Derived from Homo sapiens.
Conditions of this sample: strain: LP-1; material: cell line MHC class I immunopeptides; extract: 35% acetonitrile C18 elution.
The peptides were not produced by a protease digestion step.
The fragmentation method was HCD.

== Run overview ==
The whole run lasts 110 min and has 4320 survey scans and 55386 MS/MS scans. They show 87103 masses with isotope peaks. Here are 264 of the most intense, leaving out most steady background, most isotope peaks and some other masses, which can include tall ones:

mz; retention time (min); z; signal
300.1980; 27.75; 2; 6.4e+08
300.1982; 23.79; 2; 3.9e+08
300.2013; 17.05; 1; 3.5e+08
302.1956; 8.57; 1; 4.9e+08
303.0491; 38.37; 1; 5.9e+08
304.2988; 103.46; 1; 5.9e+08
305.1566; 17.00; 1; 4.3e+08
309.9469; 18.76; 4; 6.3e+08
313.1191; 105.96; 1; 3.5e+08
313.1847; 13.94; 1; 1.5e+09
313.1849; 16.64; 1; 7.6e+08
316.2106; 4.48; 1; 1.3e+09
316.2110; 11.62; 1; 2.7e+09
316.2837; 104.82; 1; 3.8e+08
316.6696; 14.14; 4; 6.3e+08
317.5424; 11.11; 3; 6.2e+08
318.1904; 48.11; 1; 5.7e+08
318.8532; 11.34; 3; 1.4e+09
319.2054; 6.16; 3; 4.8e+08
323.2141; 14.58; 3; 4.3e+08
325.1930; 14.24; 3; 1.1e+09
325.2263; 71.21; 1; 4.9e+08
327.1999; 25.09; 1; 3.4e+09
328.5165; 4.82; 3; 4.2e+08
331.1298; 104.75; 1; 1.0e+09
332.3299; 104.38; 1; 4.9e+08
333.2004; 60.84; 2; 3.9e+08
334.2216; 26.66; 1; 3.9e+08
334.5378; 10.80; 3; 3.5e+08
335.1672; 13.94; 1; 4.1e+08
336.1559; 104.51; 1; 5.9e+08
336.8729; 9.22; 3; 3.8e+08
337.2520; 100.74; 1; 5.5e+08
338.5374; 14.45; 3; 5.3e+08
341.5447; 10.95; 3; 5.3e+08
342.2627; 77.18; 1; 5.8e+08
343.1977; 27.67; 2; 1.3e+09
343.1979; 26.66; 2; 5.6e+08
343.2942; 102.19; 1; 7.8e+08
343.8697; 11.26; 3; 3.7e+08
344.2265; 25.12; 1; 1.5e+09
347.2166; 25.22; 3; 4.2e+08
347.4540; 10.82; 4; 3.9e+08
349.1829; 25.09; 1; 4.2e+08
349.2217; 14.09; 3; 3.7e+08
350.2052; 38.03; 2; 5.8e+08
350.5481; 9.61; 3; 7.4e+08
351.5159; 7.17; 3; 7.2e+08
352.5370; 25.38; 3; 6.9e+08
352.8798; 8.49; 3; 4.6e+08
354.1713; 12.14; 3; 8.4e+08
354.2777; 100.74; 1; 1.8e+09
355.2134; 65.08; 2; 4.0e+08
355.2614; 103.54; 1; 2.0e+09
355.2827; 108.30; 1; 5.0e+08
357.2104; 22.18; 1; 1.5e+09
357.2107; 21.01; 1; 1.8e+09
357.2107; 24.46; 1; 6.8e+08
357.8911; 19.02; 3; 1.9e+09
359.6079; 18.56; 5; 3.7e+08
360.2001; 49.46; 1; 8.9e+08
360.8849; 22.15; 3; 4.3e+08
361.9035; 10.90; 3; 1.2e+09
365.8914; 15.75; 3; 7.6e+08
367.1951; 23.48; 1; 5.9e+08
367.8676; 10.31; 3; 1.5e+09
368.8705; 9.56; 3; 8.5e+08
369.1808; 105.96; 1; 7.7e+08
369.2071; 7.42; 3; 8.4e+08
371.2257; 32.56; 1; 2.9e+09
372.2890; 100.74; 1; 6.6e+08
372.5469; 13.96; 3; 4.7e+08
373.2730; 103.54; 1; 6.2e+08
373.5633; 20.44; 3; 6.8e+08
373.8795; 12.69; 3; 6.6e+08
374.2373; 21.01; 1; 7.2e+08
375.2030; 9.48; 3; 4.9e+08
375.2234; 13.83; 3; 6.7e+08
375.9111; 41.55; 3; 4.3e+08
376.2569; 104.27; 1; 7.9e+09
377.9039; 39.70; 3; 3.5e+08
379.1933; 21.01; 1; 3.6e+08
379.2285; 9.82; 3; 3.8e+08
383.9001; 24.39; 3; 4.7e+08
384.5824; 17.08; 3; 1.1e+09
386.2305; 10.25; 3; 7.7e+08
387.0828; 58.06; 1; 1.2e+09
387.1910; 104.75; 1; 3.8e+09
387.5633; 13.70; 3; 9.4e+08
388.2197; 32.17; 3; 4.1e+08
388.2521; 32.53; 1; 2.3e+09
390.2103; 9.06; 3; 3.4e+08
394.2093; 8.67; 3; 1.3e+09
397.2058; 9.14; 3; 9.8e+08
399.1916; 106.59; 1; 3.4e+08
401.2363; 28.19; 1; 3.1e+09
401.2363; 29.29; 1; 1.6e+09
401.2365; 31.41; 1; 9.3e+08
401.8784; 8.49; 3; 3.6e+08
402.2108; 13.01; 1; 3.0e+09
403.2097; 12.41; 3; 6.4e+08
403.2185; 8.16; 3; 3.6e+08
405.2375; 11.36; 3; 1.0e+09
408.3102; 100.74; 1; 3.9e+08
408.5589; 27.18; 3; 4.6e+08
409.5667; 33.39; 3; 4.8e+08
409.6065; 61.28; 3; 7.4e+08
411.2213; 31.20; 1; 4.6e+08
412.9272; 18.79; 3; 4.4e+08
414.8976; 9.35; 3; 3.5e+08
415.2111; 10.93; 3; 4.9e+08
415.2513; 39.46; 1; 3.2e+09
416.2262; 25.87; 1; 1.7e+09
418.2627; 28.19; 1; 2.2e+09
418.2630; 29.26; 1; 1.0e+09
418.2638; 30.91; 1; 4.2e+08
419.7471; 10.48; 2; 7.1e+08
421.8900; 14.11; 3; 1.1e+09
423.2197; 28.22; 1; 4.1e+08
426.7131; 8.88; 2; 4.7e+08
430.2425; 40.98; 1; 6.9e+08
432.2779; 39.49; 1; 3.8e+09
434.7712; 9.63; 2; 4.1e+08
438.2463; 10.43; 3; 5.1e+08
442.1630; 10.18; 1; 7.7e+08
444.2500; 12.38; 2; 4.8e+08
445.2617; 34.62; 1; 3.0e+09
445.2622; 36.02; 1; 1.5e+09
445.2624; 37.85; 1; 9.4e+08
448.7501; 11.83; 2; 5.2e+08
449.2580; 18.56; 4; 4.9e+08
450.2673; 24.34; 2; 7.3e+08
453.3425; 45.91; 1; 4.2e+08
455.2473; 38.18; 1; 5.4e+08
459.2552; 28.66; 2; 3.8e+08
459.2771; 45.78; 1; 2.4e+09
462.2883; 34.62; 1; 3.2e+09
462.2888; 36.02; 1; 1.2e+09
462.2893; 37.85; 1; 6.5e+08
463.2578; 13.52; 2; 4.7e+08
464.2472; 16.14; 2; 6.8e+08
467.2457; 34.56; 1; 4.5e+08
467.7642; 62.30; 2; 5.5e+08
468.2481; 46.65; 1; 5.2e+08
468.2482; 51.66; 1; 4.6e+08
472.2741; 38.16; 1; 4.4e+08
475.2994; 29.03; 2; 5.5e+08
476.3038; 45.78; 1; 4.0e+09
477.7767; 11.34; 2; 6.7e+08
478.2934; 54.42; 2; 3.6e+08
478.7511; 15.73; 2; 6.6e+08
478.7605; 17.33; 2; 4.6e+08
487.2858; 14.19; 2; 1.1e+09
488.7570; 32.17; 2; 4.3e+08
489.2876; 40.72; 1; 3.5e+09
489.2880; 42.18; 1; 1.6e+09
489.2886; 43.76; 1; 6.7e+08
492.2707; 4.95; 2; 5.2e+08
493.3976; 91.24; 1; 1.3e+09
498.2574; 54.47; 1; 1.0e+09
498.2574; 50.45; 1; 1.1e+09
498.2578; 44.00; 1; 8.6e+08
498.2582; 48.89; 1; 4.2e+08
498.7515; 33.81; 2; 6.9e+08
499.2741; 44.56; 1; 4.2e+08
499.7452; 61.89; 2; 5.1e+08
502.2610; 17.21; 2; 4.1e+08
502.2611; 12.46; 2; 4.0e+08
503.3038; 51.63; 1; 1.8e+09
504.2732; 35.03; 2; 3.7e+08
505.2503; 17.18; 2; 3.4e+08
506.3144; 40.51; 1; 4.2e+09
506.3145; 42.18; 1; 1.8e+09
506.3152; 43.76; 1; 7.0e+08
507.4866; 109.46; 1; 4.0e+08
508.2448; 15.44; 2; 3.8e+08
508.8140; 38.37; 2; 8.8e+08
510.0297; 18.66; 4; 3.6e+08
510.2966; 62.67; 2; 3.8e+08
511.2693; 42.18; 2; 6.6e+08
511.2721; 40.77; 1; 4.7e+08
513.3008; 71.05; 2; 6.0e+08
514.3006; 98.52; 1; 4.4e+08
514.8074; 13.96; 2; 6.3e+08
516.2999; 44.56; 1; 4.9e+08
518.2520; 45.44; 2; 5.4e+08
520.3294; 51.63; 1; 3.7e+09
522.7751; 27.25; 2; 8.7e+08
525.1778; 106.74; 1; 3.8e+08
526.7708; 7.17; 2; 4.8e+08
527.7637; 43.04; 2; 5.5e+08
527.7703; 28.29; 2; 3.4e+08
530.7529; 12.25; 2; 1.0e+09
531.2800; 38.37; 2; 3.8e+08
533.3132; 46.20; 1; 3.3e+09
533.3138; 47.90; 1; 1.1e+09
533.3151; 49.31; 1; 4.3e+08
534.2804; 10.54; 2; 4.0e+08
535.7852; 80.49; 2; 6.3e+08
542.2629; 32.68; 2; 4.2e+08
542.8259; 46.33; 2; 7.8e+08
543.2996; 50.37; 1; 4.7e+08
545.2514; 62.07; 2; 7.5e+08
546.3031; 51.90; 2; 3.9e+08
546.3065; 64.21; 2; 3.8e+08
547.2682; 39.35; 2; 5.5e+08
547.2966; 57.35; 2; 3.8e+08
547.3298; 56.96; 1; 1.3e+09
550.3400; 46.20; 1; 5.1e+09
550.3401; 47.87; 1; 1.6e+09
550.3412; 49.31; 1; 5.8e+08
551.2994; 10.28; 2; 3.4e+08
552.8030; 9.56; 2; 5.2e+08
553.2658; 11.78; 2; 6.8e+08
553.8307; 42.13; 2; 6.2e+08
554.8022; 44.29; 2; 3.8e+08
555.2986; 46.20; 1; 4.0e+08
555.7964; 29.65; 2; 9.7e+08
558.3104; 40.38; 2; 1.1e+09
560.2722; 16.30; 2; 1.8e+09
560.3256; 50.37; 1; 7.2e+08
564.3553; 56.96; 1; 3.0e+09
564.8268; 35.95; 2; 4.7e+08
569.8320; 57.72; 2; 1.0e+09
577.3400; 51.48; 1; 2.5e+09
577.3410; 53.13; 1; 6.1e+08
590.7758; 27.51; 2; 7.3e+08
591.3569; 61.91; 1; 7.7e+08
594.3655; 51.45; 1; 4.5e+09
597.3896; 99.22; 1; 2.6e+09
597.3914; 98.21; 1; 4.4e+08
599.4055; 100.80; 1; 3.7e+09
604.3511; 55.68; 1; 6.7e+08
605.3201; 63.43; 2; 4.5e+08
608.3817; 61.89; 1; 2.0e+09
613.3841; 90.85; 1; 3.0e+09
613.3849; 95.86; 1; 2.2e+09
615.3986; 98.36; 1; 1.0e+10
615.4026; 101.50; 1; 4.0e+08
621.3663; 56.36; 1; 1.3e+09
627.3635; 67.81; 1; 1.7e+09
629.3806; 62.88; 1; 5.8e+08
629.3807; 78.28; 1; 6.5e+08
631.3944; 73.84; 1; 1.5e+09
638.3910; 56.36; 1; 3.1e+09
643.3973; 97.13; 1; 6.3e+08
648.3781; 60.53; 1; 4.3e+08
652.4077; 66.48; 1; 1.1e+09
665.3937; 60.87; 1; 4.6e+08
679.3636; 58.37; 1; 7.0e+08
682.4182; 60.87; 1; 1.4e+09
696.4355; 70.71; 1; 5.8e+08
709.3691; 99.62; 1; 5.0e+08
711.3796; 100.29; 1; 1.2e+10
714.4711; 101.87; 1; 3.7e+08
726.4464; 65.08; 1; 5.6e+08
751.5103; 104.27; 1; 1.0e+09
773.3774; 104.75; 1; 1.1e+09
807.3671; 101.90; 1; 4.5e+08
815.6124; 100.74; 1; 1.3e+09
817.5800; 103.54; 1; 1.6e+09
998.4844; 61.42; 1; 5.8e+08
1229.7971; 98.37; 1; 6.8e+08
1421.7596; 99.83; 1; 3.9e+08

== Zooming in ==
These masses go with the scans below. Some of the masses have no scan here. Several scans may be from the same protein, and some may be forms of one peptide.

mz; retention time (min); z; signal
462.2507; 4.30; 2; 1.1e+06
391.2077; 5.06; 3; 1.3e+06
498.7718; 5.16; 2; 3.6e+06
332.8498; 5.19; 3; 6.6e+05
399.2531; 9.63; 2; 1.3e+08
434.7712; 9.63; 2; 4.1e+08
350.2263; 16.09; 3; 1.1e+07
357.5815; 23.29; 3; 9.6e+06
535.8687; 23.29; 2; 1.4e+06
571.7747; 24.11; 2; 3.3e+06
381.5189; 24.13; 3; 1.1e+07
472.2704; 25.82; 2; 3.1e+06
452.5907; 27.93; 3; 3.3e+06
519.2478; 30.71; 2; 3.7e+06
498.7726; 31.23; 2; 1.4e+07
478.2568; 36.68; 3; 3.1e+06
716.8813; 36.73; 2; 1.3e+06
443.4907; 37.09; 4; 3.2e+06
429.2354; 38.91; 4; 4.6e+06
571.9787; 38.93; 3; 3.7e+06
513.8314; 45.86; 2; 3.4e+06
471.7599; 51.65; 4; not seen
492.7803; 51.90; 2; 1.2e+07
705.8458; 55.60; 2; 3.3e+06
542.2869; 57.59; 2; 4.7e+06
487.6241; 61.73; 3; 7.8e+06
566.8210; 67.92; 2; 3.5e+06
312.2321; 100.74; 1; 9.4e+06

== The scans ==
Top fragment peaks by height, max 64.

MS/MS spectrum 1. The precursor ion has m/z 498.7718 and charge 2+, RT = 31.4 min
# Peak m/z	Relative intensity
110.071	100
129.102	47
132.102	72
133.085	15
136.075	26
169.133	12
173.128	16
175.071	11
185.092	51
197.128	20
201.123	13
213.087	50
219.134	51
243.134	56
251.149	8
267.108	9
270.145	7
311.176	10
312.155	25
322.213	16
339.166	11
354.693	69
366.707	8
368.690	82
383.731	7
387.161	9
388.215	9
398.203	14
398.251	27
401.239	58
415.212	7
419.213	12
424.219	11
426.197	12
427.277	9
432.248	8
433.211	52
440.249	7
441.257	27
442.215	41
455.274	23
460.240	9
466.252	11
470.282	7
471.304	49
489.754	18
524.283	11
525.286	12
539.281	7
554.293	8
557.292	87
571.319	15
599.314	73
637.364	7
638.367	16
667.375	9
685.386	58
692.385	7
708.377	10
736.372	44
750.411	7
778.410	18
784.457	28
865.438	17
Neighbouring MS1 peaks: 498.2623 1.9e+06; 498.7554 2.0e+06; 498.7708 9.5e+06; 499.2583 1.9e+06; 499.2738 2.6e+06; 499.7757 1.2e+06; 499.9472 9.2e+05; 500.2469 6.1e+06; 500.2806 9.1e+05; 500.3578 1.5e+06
Explained peaks:
* 132.102 = y1+ +L
* 219.134 = y2+ +S
* 460.240 = y5+ +PGS
* 557.292 = y6+ +P
* 685.386 = y7+ +K
* 784.457 = y8+ +V
* 441.257 = y9++ +P
* 213.087 = b2+ +DP
* 312.155 = b3+ +V
* 440.249 = b4+ +K
* 778.410 = b8+
* 865.438 = b9+ +S
* 201.123 = y2-H2O+
* 539.281 = y6-H2O+
* 667.375 = y7-H2O+
* 432.248 = y9-H2O++
* 424.219 = b9-H2O++
* 185.092 = a2+
* 750.411 = a8+
* 339.166 = int(PPGS)
* 426.197 = int(PPGSS)
Assignment: DPVKPPGSSL
Certainty: 99%
Other candidates: nothing close
Protein: GRB2-associated-binding protein 1 (GAB1, Q13480)

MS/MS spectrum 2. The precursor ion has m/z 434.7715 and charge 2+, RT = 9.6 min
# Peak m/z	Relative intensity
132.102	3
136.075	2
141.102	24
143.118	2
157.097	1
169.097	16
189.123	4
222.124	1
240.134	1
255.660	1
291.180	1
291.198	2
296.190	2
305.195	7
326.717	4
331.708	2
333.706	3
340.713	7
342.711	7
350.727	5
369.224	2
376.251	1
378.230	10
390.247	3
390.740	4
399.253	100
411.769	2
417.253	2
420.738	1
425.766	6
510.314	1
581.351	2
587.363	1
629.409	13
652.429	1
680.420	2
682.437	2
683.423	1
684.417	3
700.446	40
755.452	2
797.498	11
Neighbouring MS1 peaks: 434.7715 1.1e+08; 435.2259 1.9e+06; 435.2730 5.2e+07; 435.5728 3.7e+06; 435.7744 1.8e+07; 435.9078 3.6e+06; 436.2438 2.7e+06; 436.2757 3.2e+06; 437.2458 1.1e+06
Explained peaks:
* 132.102 = y1+ +L
* 189.123 = y2+ +G
* 629.409 = y6+
* 700.446 = y7+ +A
* 350.727 = y7++
* 797.498 = y8+ +P
* 399.253 = y8++
* 169.097 = b2+ +AP
* 240.134 = b3+ +A
* 581.351 = b6+ +GRK
* 291.180 = b6++
* 680.420 = b7+ +V
* 340.713 = b7++
* 369.224 = b8++ +G
* 683.423 = y7-NH3+
* 390.740 = y8-NH3++
* 222.124 = b3-H2O+
* 331.708 = b7-H2O++
* 141.102 = a2+
* 652.429 = a7+
* 425.766 = precursor-H2O++
* 157.097 = int(VG)
* 510.314 = int(PAGRK)
Assignment: APAGRKVGL
Certainty: 99%
Other candidates: nothing close
Protein: Large ribosomal subunit protein uL2 (RPL8, P62917)

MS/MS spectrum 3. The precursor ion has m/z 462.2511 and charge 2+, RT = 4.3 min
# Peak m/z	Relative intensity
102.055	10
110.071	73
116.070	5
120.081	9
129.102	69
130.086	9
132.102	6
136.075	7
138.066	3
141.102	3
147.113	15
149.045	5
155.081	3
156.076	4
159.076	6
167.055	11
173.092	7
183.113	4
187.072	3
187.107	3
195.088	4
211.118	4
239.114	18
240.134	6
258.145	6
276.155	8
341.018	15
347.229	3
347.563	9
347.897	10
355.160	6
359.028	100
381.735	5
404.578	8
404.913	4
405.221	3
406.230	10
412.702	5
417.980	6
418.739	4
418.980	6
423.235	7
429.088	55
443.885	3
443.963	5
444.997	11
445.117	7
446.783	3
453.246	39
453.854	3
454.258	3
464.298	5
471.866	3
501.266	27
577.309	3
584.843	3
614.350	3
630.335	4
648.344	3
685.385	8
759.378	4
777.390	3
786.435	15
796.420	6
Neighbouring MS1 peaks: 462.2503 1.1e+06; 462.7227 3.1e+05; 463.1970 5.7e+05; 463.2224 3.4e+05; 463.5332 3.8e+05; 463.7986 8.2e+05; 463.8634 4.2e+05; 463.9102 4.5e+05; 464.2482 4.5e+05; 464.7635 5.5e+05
Explained peaks:
* 147.113 = y1+ +K
* 276.155 = y2+ +E
* 501.266 = y5+ +PGA
* 614.350 = y6+ +L
* 685.385 = y7+ +A
* 786.435 = y8+ +T
* 239.114 = b2+ +HT
* 423.235 = b4+ +AL
* 577.309 = b6+ +PG
* 648.344 = b7+ +A
* 777.390 = b8+ +E
* 129.102 = y1-H2O+
* 130.086 = y1-NH3+
* 258.145 = y2-H2O+
* 405.221 = b4-H2O+
* 630.335 = b7-H2O+
* 759.378 = b8-H2O+
* 211.118 = a2+
* 453.246 = precursor-H2O++
* 355.160 = int(PGAE)
* 102.055 = imm E
* 110.071 = imm H
Assignment: HTALPGAEK
Certainty: 99%
Other candidates: nothing close
Protein: Zinc finger protein 703 (ZNF703, Q9H7S9)

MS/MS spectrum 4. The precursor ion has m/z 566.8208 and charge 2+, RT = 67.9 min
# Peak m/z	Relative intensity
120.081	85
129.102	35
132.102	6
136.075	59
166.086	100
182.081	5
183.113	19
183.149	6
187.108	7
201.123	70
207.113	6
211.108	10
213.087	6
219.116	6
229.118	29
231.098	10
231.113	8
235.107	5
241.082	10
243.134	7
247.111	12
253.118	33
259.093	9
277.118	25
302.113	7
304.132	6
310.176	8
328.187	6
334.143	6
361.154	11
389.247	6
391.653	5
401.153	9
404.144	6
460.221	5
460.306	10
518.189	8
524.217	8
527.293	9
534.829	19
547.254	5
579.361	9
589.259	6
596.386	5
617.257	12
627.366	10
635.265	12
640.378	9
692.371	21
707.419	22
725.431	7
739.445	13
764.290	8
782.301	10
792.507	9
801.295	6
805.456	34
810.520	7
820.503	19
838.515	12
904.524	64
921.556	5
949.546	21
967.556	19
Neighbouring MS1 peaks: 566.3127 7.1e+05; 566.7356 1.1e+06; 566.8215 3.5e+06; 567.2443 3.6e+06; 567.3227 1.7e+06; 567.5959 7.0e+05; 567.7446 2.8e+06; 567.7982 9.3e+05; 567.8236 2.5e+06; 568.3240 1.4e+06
Explained peaks:
* 166.086 = y1+ +F
* 692.371 = y5+
* 805.456 = y6+ +I
* 904.524 = y7+ +V
* 229.118 = b2+ +EV
* 328.187 = b3+ +V
* 725.431 = b6+ +IRQ
* 838.515 = b7+ +L
* 967.556 = b8+ +E
* 277.118 = y2-H2O+
* 211.108 = b2-H2O+
* 310.176 = b3-H2O+
* 579.361 = b5-H2O+
* 707.419 = b6-H2O+
* 820.503 = b7-H2O+
* 949.546 = b8-H2O+
* 201.123 = a2+
* 810.520 = a7+
* 243.134 = int(LE)
* 527.293 = int(RQLE)
* 120.081 = imm F
Assignment: EVVIRQLEF
Certainty: 99%
Other candidates: nothing close
Protein: Pentatricopeptide repeat-containing protein 1, mitochondrial (PTCD1, O75127)

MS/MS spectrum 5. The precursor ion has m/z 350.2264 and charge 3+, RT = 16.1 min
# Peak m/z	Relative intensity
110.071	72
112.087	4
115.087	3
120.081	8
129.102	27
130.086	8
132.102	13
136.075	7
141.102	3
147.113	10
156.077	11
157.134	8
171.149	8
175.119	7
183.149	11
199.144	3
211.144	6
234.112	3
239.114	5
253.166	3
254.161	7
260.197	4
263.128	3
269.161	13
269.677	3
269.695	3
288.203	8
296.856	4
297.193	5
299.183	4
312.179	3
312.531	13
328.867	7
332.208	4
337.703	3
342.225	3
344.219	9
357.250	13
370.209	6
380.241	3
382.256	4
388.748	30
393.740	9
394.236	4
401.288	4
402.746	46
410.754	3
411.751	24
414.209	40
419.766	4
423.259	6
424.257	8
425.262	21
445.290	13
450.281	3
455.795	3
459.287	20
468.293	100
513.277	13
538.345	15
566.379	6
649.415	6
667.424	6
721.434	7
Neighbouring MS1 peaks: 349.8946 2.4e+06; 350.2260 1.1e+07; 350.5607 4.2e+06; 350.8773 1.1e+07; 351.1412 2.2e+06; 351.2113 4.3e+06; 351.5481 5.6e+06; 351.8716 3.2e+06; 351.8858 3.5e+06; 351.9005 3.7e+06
Explained peaks:
* 132.102 = y1+ +L
* 269.161 = y2+ +H
* 370.209 = y3+ +T
* 419.766 = y7++
* 468.293 = y8++ +P
* 312.531 = y8+++
* 211.144 = b2+ +LP
* 566.379 = b5+ +RKA
* 459.287 = b8++ +ITH
* 175.119 = b3-H2O++
* 450.281 = b8-H2O++
* 183.149 = a2+
* 344.219 = precursor-H2O+++
* 382.256 = int(PRK)
* 667.424 = int(PRKAIT)
* 110.071 = imm H
* 112.087 = imm R-NH3
Assignment: LPRKAITHL
Certainty: 95%
Other candidates: nothing close
Protein: Actin-like protein 10 (ACTL10, Q5JWF8)
Further peaks fit a co-eluting peptide: RAADVLLRH, 3+, precursor 350.88. Ions: y1+ 156.077, b3+ 299.183, y2+ 312.179, b4+ 414.209, y3+ 425.262, b5+ 513.277, y4+ 538.345

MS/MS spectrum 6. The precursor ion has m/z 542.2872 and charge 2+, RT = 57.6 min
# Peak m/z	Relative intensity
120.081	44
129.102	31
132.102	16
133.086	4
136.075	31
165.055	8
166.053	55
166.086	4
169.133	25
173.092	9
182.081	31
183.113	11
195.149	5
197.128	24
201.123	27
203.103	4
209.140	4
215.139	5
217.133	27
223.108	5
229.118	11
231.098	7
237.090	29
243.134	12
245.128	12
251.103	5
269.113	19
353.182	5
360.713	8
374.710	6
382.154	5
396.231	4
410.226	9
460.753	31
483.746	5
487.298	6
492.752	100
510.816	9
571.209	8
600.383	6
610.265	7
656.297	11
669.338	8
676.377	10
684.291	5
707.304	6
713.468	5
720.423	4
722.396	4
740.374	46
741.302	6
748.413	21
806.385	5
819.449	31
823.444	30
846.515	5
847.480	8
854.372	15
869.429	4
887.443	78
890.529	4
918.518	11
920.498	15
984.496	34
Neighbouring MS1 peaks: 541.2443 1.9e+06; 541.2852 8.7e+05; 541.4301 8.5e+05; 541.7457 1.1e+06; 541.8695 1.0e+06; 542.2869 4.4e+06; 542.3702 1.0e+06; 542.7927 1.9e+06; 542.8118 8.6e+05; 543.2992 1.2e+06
Explained peaks:
* 166.053 = y1+ +M(+15.99)
* 237.090 = y2+ +A
* 669.338 = y5+ +RYL
* 740.374 = y6+ +A
* 887.443 = y7+ +F
* 984.496 = y8+ +P
* 492.752 = y8++
* 197.128 = b2+ +VP
* 847.480 = b7+
* 918.518 = b8+ +A
* 173.092 = y2-CH4SO+
* 676.377 = y6-CH4SO+
* 823.444 = y7-CH4SO+
* 920.498 = y8-CH4SO+
* 460.753 = y8-CH4SO++
* 169.133 = a2+
* 890.529 = a8+
* 217.133 = int(PF-CO)
* 245.128 = int(PF)
* 748.413 = int(PFARYL)
* 120.081 = imm F
* 136.075 = imm Y
Assignment: VPFARYLAM(+15.99)
Certainty: 99%
Other candidates: nothing close
Protein: Histidine--tRNA ligase, cytoplasmic (HARS1, P12081) (or a close relative)

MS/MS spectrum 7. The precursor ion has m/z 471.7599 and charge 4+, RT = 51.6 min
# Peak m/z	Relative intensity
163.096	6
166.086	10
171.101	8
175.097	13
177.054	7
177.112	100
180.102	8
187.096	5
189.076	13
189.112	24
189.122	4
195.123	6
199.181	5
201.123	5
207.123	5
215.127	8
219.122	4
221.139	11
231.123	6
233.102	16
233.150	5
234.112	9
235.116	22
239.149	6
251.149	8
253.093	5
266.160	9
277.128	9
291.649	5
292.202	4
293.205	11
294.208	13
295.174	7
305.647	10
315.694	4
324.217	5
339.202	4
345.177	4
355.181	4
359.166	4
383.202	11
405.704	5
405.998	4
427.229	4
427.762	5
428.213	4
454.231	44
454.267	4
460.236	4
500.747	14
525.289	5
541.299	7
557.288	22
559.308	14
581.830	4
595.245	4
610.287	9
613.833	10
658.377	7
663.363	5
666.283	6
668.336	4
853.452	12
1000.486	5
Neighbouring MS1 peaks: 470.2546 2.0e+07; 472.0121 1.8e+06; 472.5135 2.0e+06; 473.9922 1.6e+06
Explained peaks:
* 189.122 = y2+ +GL
* 383.202 = y4+ +HG
* 668.336 = y7+ +EGV
* 853.452 = y9+ +GK
* 427.229 = y9++
* 1000.486 = y10+ +M(+15.99)
* 500.747 = y10++
* 557.288 = y11++ +L
* 613.833 = y12++ +L
* 663.363 = y13++ +V
* 345.177 = b3+ +TDK
* 559.308 = b5+ +TL
* 658.377 = b6+ +V
* 525.289 = y11-CH4SO++
* 581.830 = y12-CH4SO++
* 428.213 = b4-H2O+
* 541.299 = b5-H2O+
Assignment: TDKTLVLLM(+15.99)GKEGVHGGL
Certainty: 99%
Other candidates: nothing close
Protein: Profilin-1 (PFN1, P07737)

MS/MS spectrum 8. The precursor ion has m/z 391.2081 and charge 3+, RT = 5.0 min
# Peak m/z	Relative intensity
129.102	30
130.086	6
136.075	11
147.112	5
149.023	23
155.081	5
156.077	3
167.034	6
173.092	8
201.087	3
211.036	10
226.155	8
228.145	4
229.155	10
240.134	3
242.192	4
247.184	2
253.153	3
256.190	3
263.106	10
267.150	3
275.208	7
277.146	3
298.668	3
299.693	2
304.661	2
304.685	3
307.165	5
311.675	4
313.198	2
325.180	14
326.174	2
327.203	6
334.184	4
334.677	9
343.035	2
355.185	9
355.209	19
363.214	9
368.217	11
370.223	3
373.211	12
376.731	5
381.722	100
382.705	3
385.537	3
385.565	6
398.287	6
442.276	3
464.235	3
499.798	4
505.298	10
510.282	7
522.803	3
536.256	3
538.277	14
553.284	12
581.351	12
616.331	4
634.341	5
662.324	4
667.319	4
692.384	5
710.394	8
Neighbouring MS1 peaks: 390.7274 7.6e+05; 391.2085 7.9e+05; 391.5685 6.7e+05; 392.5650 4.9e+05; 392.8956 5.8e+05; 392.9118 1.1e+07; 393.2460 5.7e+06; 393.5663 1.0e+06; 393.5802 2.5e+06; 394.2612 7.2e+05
Explained peaks:
* 147.112 = y1+ +K
* 275.208 = y2+ +K
* 505.298 = y4+ +TE
* 253.153 = y4++
* 634.341 = y5+ +E
* 228.145 = b2+ +RA
* 538.277 = b4+ +YF
* 667.319 = b5+ +E
* 129.102 = y1-H2O+
* 130.086 = y1-NH3+
* 616.331 = y5-H2O+
* 363.214 = a3+
* 510.282 = a4+
* 385.537 = precursor-NH3+++
* 136.075 = imm Y
Assignment: RAYFETEKK
Certainty: 99%
Other candidates: nothing close
Protein: Eukaryotic peptide chain release factor GTP-binding subunit ERF3A (GSPT1, P15170)

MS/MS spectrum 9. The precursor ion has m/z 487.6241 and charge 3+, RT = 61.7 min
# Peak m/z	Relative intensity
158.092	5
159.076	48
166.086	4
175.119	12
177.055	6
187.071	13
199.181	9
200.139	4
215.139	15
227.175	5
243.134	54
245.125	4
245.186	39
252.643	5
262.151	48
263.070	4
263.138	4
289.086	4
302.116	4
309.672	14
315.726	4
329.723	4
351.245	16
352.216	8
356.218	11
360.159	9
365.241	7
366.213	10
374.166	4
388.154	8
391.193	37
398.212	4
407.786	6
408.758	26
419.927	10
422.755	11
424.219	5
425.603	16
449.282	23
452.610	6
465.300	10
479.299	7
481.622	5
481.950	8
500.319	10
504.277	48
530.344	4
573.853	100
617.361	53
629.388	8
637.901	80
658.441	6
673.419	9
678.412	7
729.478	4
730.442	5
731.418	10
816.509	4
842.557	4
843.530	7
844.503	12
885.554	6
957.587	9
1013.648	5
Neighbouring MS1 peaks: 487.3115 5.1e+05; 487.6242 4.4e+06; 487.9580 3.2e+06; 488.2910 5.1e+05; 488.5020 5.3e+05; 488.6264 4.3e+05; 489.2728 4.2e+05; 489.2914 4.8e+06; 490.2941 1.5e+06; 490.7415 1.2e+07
Explained peaks:
* 175.119 = y1+ +R
* 262.151 = y2+ +S
* 391.193 = y3+ +E
* 504.277 = y4+ +I
* 252.643 = y4++
* 617.361 = y5+ +L
* 730.442 = y6+ +I
* 843.530 = y7+ +L
* 500.319 = y8++ +R
* 573.853 = y9++ +F
* 637.901 = y10++ +K
* 425.603 = y10+++
* 673.419 = y11++ +A
* 449.282 = y11+++
* 187.071 = b2+ +DA
* 309.672 = b5++ +KFR
* 731.418 = b6+ +L
* 366.213 = b6++
* 844.503 = b7+ +I
* 422.755 = b7++
* 957.587 = b8+ +L
* 479.299 = b8++
* 158.092 = y1-NH3+
* 245.125 = y2-NH3+
* 374.166 = y3-NH3+
* 629.388 = y10-NH3++
* 159.076 = a2+
* 816.509 = a7+
* 481.622 = precursor-H2O+++
* 481.950 = precursor-NH3+++
* 199.181 = int(LI-CO)
* 200.139 = int(AK)
* 215.139 = int(IE-CO)
* 227.175 = int(LI)
* 243.134 = int(IE)
* 356.218 = int(LIE)
* 530.344 = int(FRLI)
Assignment: DAKFRLILIESR
Certainty: 99%
Other candidates: nothing close
Protein: Small ribosomal subunit protein uS15 (RPS13, P62277)

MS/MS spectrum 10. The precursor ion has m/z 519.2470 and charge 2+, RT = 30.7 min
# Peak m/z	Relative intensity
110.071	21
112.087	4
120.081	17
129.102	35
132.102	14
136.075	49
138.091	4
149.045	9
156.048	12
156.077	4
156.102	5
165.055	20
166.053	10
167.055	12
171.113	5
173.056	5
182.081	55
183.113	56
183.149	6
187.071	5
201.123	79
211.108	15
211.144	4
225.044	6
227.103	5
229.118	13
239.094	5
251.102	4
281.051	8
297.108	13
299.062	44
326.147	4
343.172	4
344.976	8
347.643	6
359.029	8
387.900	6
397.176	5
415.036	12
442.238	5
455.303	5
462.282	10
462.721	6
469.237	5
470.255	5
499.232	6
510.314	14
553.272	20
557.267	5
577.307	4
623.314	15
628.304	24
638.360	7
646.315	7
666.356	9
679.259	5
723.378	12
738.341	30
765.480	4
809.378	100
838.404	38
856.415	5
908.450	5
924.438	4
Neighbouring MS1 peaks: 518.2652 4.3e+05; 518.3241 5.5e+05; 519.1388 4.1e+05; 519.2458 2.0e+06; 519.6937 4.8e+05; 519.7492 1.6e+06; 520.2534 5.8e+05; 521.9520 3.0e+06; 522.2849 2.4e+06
Explained peaks:
* 182.081 = y1+ +Y
* 297.108 = y2+ +D
* 623.314 = y5+ +RIG
* 738.341 = y6+ +D
* 809.378 = y7+ +A
* 908.450 = y8+ +V
* 229.118 = b2+ +EV
* 856.415 = b8+
* 211.108 = b2-H2O+
* 397.176 = b4-H2O+
* 553.272 = b5-H2O+
* 666.356 = b6-H2O+
* 723.378 = b7-H2O+
* 838.404 = b8-H2O+
* 201.123 = a2+
* 171.113 = int(VA)
* 173.056 = int(GD)
* 187.071 = int(AD)
* 343.172 = int(ADR)
* 442.238 = int(VADR)
* 112.087 = imm R-NH3
* 136.075 = imm Y
Assignment: EVADRIGDY
Certainty: 99%
Other candidates: nothing close
Protein: Histidine--tRNA ligase, cytoplasmic (HARS1, P12081) (or a close relative)

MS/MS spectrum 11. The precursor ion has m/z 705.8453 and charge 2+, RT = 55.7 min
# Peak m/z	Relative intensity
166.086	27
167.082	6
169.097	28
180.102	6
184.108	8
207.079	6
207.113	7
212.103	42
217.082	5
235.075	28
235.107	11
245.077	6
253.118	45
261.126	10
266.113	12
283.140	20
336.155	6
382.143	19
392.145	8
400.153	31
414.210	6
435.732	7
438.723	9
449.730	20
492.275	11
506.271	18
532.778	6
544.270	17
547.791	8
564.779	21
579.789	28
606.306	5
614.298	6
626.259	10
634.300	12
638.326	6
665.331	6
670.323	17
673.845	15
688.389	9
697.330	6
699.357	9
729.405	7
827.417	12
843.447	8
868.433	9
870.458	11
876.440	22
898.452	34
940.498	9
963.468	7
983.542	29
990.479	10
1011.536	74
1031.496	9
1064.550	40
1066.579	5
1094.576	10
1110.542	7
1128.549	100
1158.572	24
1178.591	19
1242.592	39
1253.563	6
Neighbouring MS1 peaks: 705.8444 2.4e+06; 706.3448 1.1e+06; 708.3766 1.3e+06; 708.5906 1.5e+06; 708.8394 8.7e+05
Explained peaks:
* 166.086 = y1+ +F
* 253.118 = y2+ +S
* 400.153 = y3+ +M(+15.99)
* 868.433 = y7+
* 1031.496 = y8+ +Y
* 1128.549 = y9+ +P
* 564.779 = y9++
* 1242.592 = y10+ +N
* 670.323 = y11++ +P
* 169.097 = b2+ +AP
* 283.140 = b3+ +N
* 699.357 = b6+ +PYR
* 827.417 = b7+ +Q
* 414.210 = b7++
* 898.452 = b8+ +A
* 449.730 = b8++
* 1011.536 = b9+ +I
* 506.271 = b9++
* 1158.572 = b10+ +M(+15.99)
* 579.789 = b10++
* 235.107 = y2-H2O+
* 336.155 = y3-CH4SO+
* 382.143 = y3-H2O+
* 1064.550 = y9-CH4SO+
* 1110.542 = y9-H2O+
* 532.778 = y9-CH4SO++
* 1178.591 = y10-CH4SO+
* 638.326 = y11-CH4SO++
* 266.113 = b3-NH3+
* 1094.576 = b10-CH4SO+
* 614.298 = b11-H2O++
* 870.458 = a8+
* 983.542 = a9+
* 673.845 = precursor-CH4SO++
* 697.330 = precursor-NH3++
* 184.108 = int(PN-CO)
* 207.079 = int(M(+15.99)S-CO)
* 212.103 = int(PN)
* 235.075 = int(M(+15.99)S)
* 261.126 = int(IM(+15.99))
* 729.405 = int(PYRQAI)
Assignment: APNPYRQAIM(+15.99)SF
Certainty: 99%
Other candidates: nothing close
Protein: Dymeclin (DYM, Q7RTS9)

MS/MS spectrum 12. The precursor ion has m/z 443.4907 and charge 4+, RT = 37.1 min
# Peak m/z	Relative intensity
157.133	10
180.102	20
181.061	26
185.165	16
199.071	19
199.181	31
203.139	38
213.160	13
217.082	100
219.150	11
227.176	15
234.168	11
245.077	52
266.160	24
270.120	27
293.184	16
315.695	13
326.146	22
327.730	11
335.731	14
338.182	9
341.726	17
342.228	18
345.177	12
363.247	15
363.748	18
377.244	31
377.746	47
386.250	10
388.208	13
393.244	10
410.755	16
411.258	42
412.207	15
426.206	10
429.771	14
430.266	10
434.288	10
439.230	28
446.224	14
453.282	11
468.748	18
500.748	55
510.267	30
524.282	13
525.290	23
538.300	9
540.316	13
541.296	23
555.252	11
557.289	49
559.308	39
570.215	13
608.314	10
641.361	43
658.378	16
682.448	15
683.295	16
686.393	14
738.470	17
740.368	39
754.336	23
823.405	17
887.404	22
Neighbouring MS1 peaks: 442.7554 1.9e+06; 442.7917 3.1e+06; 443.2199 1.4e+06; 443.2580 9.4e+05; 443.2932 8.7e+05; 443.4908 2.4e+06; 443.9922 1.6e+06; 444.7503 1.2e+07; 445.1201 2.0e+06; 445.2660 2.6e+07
Compared with scan 7, the neutral mass is about 113.08 Da lighter. Recurring here: scan 7's b3+, b5+ and b6+. Shifted by that mass, divided by the ion's charge: that scan's y4+ to 270.120 (y3+ here), y7+ to 555.252 (y6+ here), y9+ to 740.368 (y8+ here), y10+ to 887.404 (y9+ here), y11++ to 500.748 (y10++ here).
Explained peaks:
* 270.120 = y3+ +HGG
* 426.206 = y5+ +GV
* 555.252 = y6+ +E
* 740.368 = y8+ +GK
* 887.404 = y9+ +M(+15.99)
* 500.748 = y10++ +L
* 557.289 = y11++ +L
* 217.082 = b2+ +TD
* 345.177 = b3+ +K
* 446.224 = b4+ +T
* 559.308 = b5+ +L
* 658.378 = b6+ +V
* 823.405 = y9-CH4SO+
* 468.748 = y10-CH4SO++
* 525.290 = y11-CH4SO++
* 199.071 = b2-H2O+
* 541.296 = b5-H2O+
* 439.230 = precursor-NH3++++
Assignment: TDKTLVLLM(+15.99)GKEGVHGG
Certainty: 99%
Other candidates: nothing close
Protein: Profilin-1 (PFN1, P07737)

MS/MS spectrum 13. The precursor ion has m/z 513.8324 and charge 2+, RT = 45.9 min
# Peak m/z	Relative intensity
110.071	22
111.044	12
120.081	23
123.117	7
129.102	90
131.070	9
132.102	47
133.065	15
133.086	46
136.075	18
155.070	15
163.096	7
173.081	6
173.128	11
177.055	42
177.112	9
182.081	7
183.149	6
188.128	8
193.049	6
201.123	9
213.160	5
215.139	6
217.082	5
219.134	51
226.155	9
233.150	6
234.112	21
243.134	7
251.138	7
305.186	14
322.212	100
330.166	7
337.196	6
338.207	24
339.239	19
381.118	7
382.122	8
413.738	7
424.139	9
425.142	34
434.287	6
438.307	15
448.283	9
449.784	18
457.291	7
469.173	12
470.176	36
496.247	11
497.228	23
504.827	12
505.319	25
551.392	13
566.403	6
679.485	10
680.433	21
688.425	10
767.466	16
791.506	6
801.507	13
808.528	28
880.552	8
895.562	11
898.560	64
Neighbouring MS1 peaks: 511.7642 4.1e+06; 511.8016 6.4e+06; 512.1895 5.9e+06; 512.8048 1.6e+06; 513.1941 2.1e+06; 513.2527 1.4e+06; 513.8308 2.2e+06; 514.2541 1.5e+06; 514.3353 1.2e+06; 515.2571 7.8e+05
Explained peaks:
* 132.102 = y1+ +L
* 219.134 = y2+ +S
* 688.425 = y6+
* 801.507 = y7+ +L
* 898.560 = y8+ +P
* 449.784 = y8++
* 226.155 = b2+ +KP
* 339.239 = b3+ +L
* 566.403 = b5+ +KV
* 679.485 = b6+ +L
* 808.528 = b7+ +E
* 895.562 = b8+ +S
* 448.283 = b8++
* 201.123 = y2-H2O+
* 330.166 = y3-H2O+
* 880.552 = y8-H2O+
* 322.212 = b3-NH3+
* 791.506 = b7-NH3+
* 504.827 = precursor-H2O++
* 505.319 = precursor-NH3++
* 213.160 = int(VL)
* 215.139 = int(LE-CO)
* 217.082 = int(ES)
* 243.134 = int(LE)
* 438.307 = int(PLKV)
* 551.392 = int(PLKVL)
* 680.433 = int(PLKVLE)
Assignment: KPLKVLESL
Certainty: 99%
Other candidates: nothing close
Protein: Caspase-4 (CASP4, P49662)

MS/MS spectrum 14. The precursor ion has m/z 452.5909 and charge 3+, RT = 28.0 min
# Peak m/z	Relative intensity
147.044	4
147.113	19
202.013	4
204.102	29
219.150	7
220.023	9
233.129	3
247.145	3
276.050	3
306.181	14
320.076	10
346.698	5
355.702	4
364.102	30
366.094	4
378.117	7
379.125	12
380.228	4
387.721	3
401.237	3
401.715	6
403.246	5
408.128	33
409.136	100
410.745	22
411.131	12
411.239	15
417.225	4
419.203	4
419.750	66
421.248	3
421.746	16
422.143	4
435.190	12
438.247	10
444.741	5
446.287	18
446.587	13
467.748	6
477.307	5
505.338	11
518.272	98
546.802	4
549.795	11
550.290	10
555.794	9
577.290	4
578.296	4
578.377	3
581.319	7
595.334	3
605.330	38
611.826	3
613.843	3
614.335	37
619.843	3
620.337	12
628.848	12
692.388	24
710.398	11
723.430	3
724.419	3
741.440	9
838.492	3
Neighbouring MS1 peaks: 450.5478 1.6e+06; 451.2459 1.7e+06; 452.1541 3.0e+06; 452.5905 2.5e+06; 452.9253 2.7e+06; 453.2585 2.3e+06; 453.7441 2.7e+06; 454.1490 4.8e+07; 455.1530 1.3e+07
Explained peaks:
* 147.113 = y1+ +K
* 578.377 = y4+ +RFK
* 741.440 = y5+ +Y
* 838.492 = y6+ +P
* 419.750 = y6++
* 628.848 = y9++ +FRD
* 247.145 = b2+ +VF
* 403.246 = b3+ +R
* 518.272 = b4+ +D
* 467.748 = b7++ +PYR
* 605.330 = b9++ +FK
* 724.419 = y5-NH3+
* 411.239 = y6-NH3++
* 546.802 = y8-NH3++
* 619.843 = y9-H2O++
* 620.337 = y9-NH3++
* 219.150 = a2+
* 446.587 = precursor-H2O+++
* 417.225 = int(PYR)
* 419.203 = int(FRD)
* 595.334 = int(YRFK)
* 692.388 = int(PYRFK)
Assignment: VFRDPYRFKK
Certainty: 99%
Other candidates: nothing close
Protein: Large ribosomal subunit protein uL2 (RPL8, P62917)

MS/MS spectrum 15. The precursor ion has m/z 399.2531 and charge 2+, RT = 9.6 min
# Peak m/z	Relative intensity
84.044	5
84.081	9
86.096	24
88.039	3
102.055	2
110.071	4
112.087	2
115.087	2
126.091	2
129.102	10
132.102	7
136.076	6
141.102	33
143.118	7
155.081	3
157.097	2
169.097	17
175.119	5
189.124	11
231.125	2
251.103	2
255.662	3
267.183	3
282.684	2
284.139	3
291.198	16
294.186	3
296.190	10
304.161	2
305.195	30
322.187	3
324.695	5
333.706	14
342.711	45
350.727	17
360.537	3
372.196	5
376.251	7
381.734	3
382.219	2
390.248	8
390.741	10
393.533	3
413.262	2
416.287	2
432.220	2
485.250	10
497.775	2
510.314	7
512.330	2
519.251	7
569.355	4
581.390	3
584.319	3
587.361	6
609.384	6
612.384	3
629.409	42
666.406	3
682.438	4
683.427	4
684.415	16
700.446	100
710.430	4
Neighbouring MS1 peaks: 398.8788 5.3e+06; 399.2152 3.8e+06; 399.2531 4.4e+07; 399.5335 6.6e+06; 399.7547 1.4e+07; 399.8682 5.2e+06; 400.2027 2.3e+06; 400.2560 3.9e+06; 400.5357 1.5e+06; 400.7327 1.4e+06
Compared with scan 2, this peptide measures about 71.04 Da lighter. Shared peaks include scan 2's y1+, y2+, y6+, y7+ and y7++. Moved by the same mass, divided by the ion's charge: scan 2's b3+ to 169.097 (b2+ here), b6+ to 510.314 (b5+ here), b6++ to 255.662 (b5++ here), b7+ to 609.384 (b6+ here), b7++ to 305.195 (b6++ here).
Explained peaks:
* 132.102 = y1+ +L
* 189.124 = y2+ +G
* 416.287 = y4+ +KV
* 629.409 = y6+ +GR
* 700.446 = y7+ +A
* 350.727 = y7++
* 169.097 = b2+ +PA
* 382.219 = b4+ +GR
* 510.314 = b5+ +K
* 255.662 = b5++
* 609.384 = b6+ +V
* 305.195 = b6++
* 666.406 = b7+ +G
* 333.706 = b7++
* 612.384 = y6-NH3+
* 683.427 = y7-NH3+
* 296.190 = b6-H2O++
* 141.102 = a2+
* 581.390 = a6+
* 390.248 = precursor-H2O++
* 390.741 = precursor-NH3++
* 129.102 = int(VG-CO)
* 157.097 = int(VG)
* 413.262 = int(AGRK)
* 84.081 = imm K-NH3
* 86.096 = imm L/I
* 112.087 = imm R-NH3
Assignment: PAGRKVGL
Certainty: 99%
Other candidates: nothing close
Protein: Large ribosomal subunit protein uL2 (RPL8, P62917)

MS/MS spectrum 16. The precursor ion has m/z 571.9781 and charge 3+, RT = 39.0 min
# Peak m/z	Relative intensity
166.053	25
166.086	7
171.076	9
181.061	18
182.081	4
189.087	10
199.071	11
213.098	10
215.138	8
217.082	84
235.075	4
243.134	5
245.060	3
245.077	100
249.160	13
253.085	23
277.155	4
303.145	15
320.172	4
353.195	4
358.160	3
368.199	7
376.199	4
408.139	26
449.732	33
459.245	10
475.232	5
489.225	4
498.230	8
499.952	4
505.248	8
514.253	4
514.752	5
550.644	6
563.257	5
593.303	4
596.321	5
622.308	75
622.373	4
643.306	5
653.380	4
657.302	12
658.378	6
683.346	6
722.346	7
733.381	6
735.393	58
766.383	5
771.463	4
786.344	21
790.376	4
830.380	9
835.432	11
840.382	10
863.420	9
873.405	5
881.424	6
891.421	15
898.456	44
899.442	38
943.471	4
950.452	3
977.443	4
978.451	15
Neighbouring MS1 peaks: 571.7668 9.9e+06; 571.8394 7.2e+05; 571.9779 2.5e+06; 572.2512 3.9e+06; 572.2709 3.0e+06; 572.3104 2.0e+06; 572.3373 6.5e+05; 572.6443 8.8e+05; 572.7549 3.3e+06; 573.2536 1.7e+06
Compared with scan 12, this peptide measures about 57.02 Da lighter. Recurring here: scan 12's b2+ and b6+. Moved by the same mass: scan 12's y3+ to 213.098 (y2+ here), y6+ to 498.230 (y5+ here), y8+ to 683.346 (y7+ here), y9+ to 830.380 (y8+ here).
Explained peaks:
* 213.098 = y2+ +HG
* 498.230 = y5+ +EGV
* 683.346 = y7+ +GK
* 830.380 = y8+ +M(+15.99)
* 943.471 = y9+ +L
* 499.952 = y14+++
* 217.082 = b2+ +TD
* 658.378 = b6+
* 771.463 = b7+ +L
* 766.383 = y8-CH4SO+
* 199.071 = b2-H2O+
* 189.087 = a2+
* 550.644 = precursor-CH4SO+++
Assignment: TDKTLVLLM(+15.99)GKEGVHG
Certainty: 90%
Other candidates: nothing close
Protein: Profilin-1 (PFN1, P07737)
Further peaks fit a co-eluting peptide: DELERFTSM(+15.99), 2+, precursor 572.26. Ions: y1+ 166.053, b2+ 245.077, y2+ 253.085, b3+ 358.160, b5+ 643.306, y5+ 657.302, y6+ 786.344, b6+ 790.376, b7+ 891.421, b8+ 978.451

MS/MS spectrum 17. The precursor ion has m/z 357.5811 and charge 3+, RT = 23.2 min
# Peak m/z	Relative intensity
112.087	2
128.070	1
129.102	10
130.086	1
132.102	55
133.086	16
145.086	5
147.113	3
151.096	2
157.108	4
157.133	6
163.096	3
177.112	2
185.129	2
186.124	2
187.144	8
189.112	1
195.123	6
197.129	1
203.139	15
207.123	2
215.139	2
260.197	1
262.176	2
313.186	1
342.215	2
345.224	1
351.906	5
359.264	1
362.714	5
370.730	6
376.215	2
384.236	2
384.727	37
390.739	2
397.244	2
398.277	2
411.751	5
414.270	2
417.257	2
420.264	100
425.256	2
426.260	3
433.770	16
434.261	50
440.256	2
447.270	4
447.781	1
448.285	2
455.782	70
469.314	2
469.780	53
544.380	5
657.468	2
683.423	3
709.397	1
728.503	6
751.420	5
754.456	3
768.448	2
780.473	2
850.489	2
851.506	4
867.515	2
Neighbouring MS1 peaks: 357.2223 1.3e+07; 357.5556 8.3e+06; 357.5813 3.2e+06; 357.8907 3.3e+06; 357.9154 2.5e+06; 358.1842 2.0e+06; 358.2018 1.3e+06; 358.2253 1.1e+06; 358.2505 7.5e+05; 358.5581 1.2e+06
Explained peaks:
* 147.113 = y1+ +K
* 260.197 = y2+ +L
* 359.264 = y3+ +V
* 544.380 = y5+ +GK
* 657.468 = y6+ +I
* 728.503 = y7+ +A
* 414.270 = b4+
* 129.102 = y1-H2O+
* 130.086 = y1-NH3+
* 397.244 = b4-NH3+
* 351.906 = precursor-NH3+++
Assignment: KTIAIGKVLK
Certainty: 90%
Other candidates: nothing close
Protein: Eukaryotic peptide chain release factor GTP-binding subunit ERF3A (GSPT1, P15170) (or a close relative)

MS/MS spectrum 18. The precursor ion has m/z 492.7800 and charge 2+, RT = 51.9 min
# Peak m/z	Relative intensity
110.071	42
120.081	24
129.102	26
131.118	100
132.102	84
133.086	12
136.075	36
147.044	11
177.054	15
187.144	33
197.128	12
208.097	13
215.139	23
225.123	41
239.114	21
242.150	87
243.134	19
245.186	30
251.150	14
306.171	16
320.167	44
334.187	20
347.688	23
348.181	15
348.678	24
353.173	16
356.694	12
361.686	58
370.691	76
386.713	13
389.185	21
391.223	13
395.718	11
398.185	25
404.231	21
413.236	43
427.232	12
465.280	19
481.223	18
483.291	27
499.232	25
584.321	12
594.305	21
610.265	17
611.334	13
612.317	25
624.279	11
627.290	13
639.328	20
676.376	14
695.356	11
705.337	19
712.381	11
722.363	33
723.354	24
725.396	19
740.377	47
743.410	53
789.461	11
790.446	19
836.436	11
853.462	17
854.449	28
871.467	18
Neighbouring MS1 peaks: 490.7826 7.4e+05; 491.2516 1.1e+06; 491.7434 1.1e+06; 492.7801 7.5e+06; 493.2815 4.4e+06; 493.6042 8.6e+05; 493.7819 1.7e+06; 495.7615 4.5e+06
Explained peaks:
* 132.102 = y1+ +L
* 245.186 = y2+ +I
* 483.291 = y4+ +HT
* 743.410 = y6+ +M(+15.99)L
* 871.467 = y7+ +Q
* 242.150 = b2+ +LQ
* 389.185 = b3+ +M(+15.99)
* 639.328 = b5+ +LH
* 320.167 = b5++
* 740.377 = b6+ +T
* 370.691 = b6++
* 853.462 = b7+ +I
* 427.232 = b7++
* 465.280 = y4-H2O+
* 725.396 = y6-H2O+
* 854.449 = y7-NH3+
* 225.123 = b2-NH3+
* 676.376 = b6-CH4SO+
* 722.363 = b6-H2O+
* 723.354 = b6-NH3+
* 361.686 = b6-H2O++
* 789.461 = b7-CH4SO+
* 836.436 = b7-NH3+
* 611.334 = a5+
* 712.381 = a6+
* 187.144 = int(TI-CO)
* 197.128 = int(TI-H2O)
* 215.139 = int(TI)
* 239.114 = int(HT)
* 251.150 = int(LH)
* 398.185 = int(M(+15.99)LH)
* 499.232 = int(M(+15.99)LHT)
* 110.071 = imm H
Assignment: LQM(+15.99)LHTIL
Certainty: 99%
Other candidates: nothing close
Protein: Acetoacetyl-CoA synthetase (AACS, Q86V21)

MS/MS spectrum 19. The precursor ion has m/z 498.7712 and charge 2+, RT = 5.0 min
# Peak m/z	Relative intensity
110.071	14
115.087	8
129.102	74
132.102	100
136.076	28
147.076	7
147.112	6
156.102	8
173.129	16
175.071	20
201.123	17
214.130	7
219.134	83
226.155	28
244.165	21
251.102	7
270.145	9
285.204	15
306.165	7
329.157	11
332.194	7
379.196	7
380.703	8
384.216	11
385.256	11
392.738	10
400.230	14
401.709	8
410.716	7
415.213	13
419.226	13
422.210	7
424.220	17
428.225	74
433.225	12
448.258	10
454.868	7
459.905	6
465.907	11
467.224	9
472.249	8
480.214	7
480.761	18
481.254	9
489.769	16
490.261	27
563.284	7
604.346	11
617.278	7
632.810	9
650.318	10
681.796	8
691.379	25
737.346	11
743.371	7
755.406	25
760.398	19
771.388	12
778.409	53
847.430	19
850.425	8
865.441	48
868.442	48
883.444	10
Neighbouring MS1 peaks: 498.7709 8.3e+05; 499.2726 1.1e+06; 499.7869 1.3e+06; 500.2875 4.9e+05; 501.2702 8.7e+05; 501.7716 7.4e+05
Explained peaks:
* 132.102 = y1+ +L
* 219.134 = y2+ +S
* 306.165 = y3+ +S
* 771.388 = y7+
* 868.442 = y8+ +P
* 226.155 = b2+ +KP
* 604.346 = b5+ +KSY
* 691.379 = b6+ +S
* 778.409 = b7+ +S
* 865.441 = b8+ +S
* 433.225 = b8++
* 201.123 = y2-H2O+
* 850.425 = y8-H2O+
* 760.398 = b7-H2O+
* 380.703 = b7-H2O++
* 847.430 = b8-H2O+
* 424.220 = b8-H2O++
* 489.769 = precursor-H2O++
* 490.261 = precursor-NH3++
* 147.076 = int(SS-CO)
* 175.071 = int(SS)
* 251.102 = int(SY)
* 379.196 = int(KSY)
* 563.284 = int(PKSYS)
* 650.318 = int(PKSYSS)
* 136.076 = imm Y
Assignment: KPKSYSSSL
Certainty: 99%
Other candidates: nothing close
Protein: Integrator complex subunit 2 (INTS2, Q9H0H0)

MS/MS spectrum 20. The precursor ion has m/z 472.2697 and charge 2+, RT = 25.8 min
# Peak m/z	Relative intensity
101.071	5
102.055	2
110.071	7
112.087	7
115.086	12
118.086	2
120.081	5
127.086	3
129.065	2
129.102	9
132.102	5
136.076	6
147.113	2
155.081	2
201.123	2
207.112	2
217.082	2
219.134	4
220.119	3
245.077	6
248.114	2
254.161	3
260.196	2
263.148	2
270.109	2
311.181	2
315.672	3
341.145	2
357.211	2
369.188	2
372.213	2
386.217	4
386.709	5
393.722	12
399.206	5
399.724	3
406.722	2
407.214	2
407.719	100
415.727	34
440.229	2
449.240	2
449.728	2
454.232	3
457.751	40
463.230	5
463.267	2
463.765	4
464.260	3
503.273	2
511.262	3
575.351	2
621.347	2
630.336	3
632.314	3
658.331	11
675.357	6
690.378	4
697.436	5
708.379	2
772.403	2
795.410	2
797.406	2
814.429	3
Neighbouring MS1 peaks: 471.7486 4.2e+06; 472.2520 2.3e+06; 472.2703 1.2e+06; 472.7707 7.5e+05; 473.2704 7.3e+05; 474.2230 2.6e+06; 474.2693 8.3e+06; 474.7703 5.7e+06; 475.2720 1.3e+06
Explained peaks: none made
Assignment: unknown

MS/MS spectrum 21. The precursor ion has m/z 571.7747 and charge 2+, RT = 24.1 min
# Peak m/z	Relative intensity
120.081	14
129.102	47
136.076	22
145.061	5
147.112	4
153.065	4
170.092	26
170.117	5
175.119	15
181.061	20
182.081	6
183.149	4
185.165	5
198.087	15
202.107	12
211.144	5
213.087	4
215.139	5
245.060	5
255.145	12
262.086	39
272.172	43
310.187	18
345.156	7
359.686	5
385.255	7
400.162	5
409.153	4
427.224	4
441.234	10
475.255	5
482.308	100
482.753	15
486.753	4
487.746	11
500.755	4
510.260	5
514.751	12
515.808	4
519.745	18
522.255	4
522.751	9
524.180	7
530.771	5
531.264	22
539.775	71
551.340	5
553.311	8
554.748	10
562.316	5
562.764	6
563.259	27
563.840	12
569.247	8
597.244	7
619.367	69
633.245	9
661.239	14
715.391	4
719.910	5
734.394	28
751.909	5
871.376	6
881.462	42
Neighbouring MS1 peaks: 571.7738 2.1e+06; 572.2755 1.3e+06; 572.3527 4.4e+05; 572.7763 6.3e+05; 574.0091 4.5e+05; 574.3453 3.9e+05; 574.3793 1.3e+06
Explained peaks:
* 175.119 = y1+ +R
* 272.172 = y2+ +P
* 385.255 = y3+ +I
* 482.308 = y4+ +P
* 619.367 = y5+ +H
* 310.187 = y5++
* 734.394 = y6+ +D
* 881.462 = y7+ +F
* 441.234 = y7++
* 514.751 = y8++ +M(+15.99)
* 262.086 = b2+ +NM(+15.99)
* 409.153 = b3+ +F
* 524.180 = b4+ +D
* 661.239 = b5+ +H
* 871.376 = b7+ +PI
* 255.145 = y2-NH3+
* 482.753 = y8-CH4SO++
* 198.087 = b2-CH4SO+
* 245.060 = b2-NH3+
* 345.156 = b3-CH4SO+
* 597.244 = b5-CH4SO+
* 633.245 = a5+
* 539.775 = precursor-CH4SO++
* 562.764 = precursor-H2O++
* 563.259 = precursor-NH3++
* 183.149 = int(PI-CO)
* 211.144 = int(PI)
* 400.162 = int(FDH)
* 120.081 = imm F
Assignment: NM(+15.99)FDHPIPR
Certainty: 99%
Other candidates: nothing close
Protein: Ubiquitin recognition factor in ER-associated degradation protein 1 (UFD1, Q92890)

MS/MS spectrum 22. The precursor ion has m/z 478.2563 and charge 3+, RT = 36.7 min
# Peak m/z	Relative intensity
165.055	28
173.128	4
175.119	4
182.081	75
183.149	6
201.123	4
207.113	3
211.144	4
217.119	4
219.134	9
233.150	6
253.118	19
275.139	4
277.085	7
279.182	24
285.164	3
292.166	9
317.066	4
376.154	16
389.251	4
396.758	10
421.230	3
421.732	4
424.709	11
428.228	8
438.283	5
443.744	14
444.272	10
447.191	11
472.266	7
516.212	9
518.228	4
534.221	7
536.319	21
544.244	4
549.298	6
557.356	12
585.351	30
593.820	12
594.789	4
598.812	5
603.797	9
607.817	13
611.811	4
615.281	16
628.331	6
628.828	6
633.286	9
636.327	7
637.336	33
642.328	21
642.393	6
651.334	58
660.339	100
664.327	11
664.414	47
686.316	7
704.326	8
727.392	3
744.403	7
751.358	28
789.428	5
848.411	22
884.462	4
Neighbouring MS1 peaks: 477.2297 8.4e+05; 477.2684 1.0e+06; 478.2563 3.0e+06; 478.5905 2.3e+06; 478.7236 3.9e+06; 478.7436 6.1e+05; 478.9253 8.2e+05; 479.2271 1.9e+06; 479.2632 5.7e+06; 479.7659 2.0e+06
Explained peaks:
* 219.134 = y2+ +SL
* 549.298 = y5+ +RSS
* 664.327 = y6+ +D
* 751.358 = y7+ +S
* 848.411 = y8+ +P
* 424.709 = y8++
* 611.811 = y11++ +RAF
* 660.339 = y12++ +P
* 211.144 = b2+ +IP
* 438.283 = b4+ +RA
* 585.351 = b5+ +F
* 884.462 = b8+ +PSD
* 607.817 = b11++ +RSS
* 651.334 = b12++ +S
* 201.123 = y2-H2O+
* 175.119 = b3-H2O++
* 598.812 = b11-H2O++
* 642.328 = b12-H2O++
* 183.149 = a2+
* 557.356 = a5+
* 447.191 = int(FPSD)
* 472.266 = int(PRAF)
Assignment: IPRAFPSDRSSSL
Certainty: 99%
Other candidates: nothing close
Protein: GRB2-associated-binding protein 1 (GAB1, Q13480)

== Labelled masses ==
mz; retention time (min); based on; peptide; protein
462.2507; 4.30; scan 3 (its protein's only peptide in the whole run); HTALPGAEK; ZNF703 (rests on one peptide)
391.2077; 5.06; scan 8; RAYFETEKK; GSPT1
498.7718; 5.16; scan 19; KPKSYSSSL; INTS2
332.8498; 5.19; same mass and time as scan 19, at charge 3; KPKSYSSSL; INTS2
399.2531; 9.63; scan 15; PAGRKVGL; RPL8
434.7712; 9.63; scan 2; APAGRKVGL; RPL8
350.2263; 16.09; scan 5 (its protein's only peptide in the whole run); LPRKAITHL; ACTL10 (rests on one peptide)
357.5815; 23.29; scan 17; KTIAIGKVLK; GSPT1 (or a close relative)
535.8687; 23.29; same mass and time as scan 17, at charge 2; KTIAIGKVLK; GSPT1 (or a close relative)
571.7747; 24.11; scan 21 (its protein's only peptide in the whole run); NM(+15.99)FDHPIPR; UFD1 (rests on one peptide)
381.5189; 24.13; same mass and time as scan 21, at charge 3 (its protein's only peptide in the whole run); NM(+15.99)FDHPIPR; UFD1 (rests on one peptide)
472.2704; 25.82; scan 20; unlabelled; -
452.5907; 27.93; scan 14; VFRDPYRFKK; RPL8
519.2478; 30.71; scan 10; EVADRIGDY; HARS1 (or a close relative)
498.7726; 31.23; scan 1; DPVKPPGSSL; GAB1
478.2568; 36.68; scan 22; IPRAFPSDRSSSL; GAB1
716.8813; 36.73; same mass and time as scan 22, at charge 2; IPRAFPSDRSSSL; GAB1
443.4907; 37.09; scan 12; TDKTLVLLM(+15.99)GKEGVHGG; PFN1
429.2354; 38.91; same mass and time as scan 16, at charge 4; TDKTLVLLM(+15.99)GKEGVHG; PFN1
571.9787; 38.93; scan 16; TDKTLVLLM(+15.99)GKEGVHG; PFN1
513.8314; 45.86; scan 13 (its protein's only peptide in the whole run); KPLKVLESL; CASP4 (rests on one peptide)
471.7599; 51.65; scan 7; TDKTLVLLM(+15.99)GKEGVHGGL; PFN1
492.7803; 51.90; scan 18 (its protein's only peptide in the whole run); LQM(+15.99)LHTIL; AACS (rests on one peptide)
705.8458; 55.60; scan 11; APNPYRQAIM(+15.99)SF; DYM
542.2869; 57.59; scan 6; VPFARYLAM(+15.99); HARS1 (or a close relative)
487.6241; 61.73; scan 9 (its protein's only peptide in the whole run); DAKFRLILIESR; RPS13 (rests on one peptide)
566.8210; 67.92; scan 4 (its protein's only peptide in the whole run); EVVIRQLEF; PTCD1 (rests on one peptide)
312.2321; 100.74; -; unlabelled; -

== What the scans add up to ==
- Scans 1 and 22: 2 peptides of GRB2-associated-binding protein 1 (GAB1, Q13480). These scans cover residues 123-132 and 408-420 of its 694 residues.
- Scans 2, 14 and 15: 3 peptides of Large ribosomal subunit protein uL2 (RPL8, P62917). These scans cover residues 62-71 and 229-237 of its 257 residues.
- Scans 6 and 10: 2 peptides of Histidine--tRNA ligase, cytoplasmic (HARS1, P12081). These scans cover residues 133-141 and 262-270 of its 509 residues. Each could also come from a close relative.
- Scans 7, 12 and 16: 3 peptides of Profilin-1 (PFN1, P07737). These scans cover residues 106-123 of its 140 residues.
- Scans 8 and 17: 2 peptides of Eukaryotic peptide chain release factor GTP-binding subunit ERF3A (GSPT1, P15170). These scans cover residues 144-152 and 484-493 of its 499 residues. 1 of the peptides could also come from a close relative.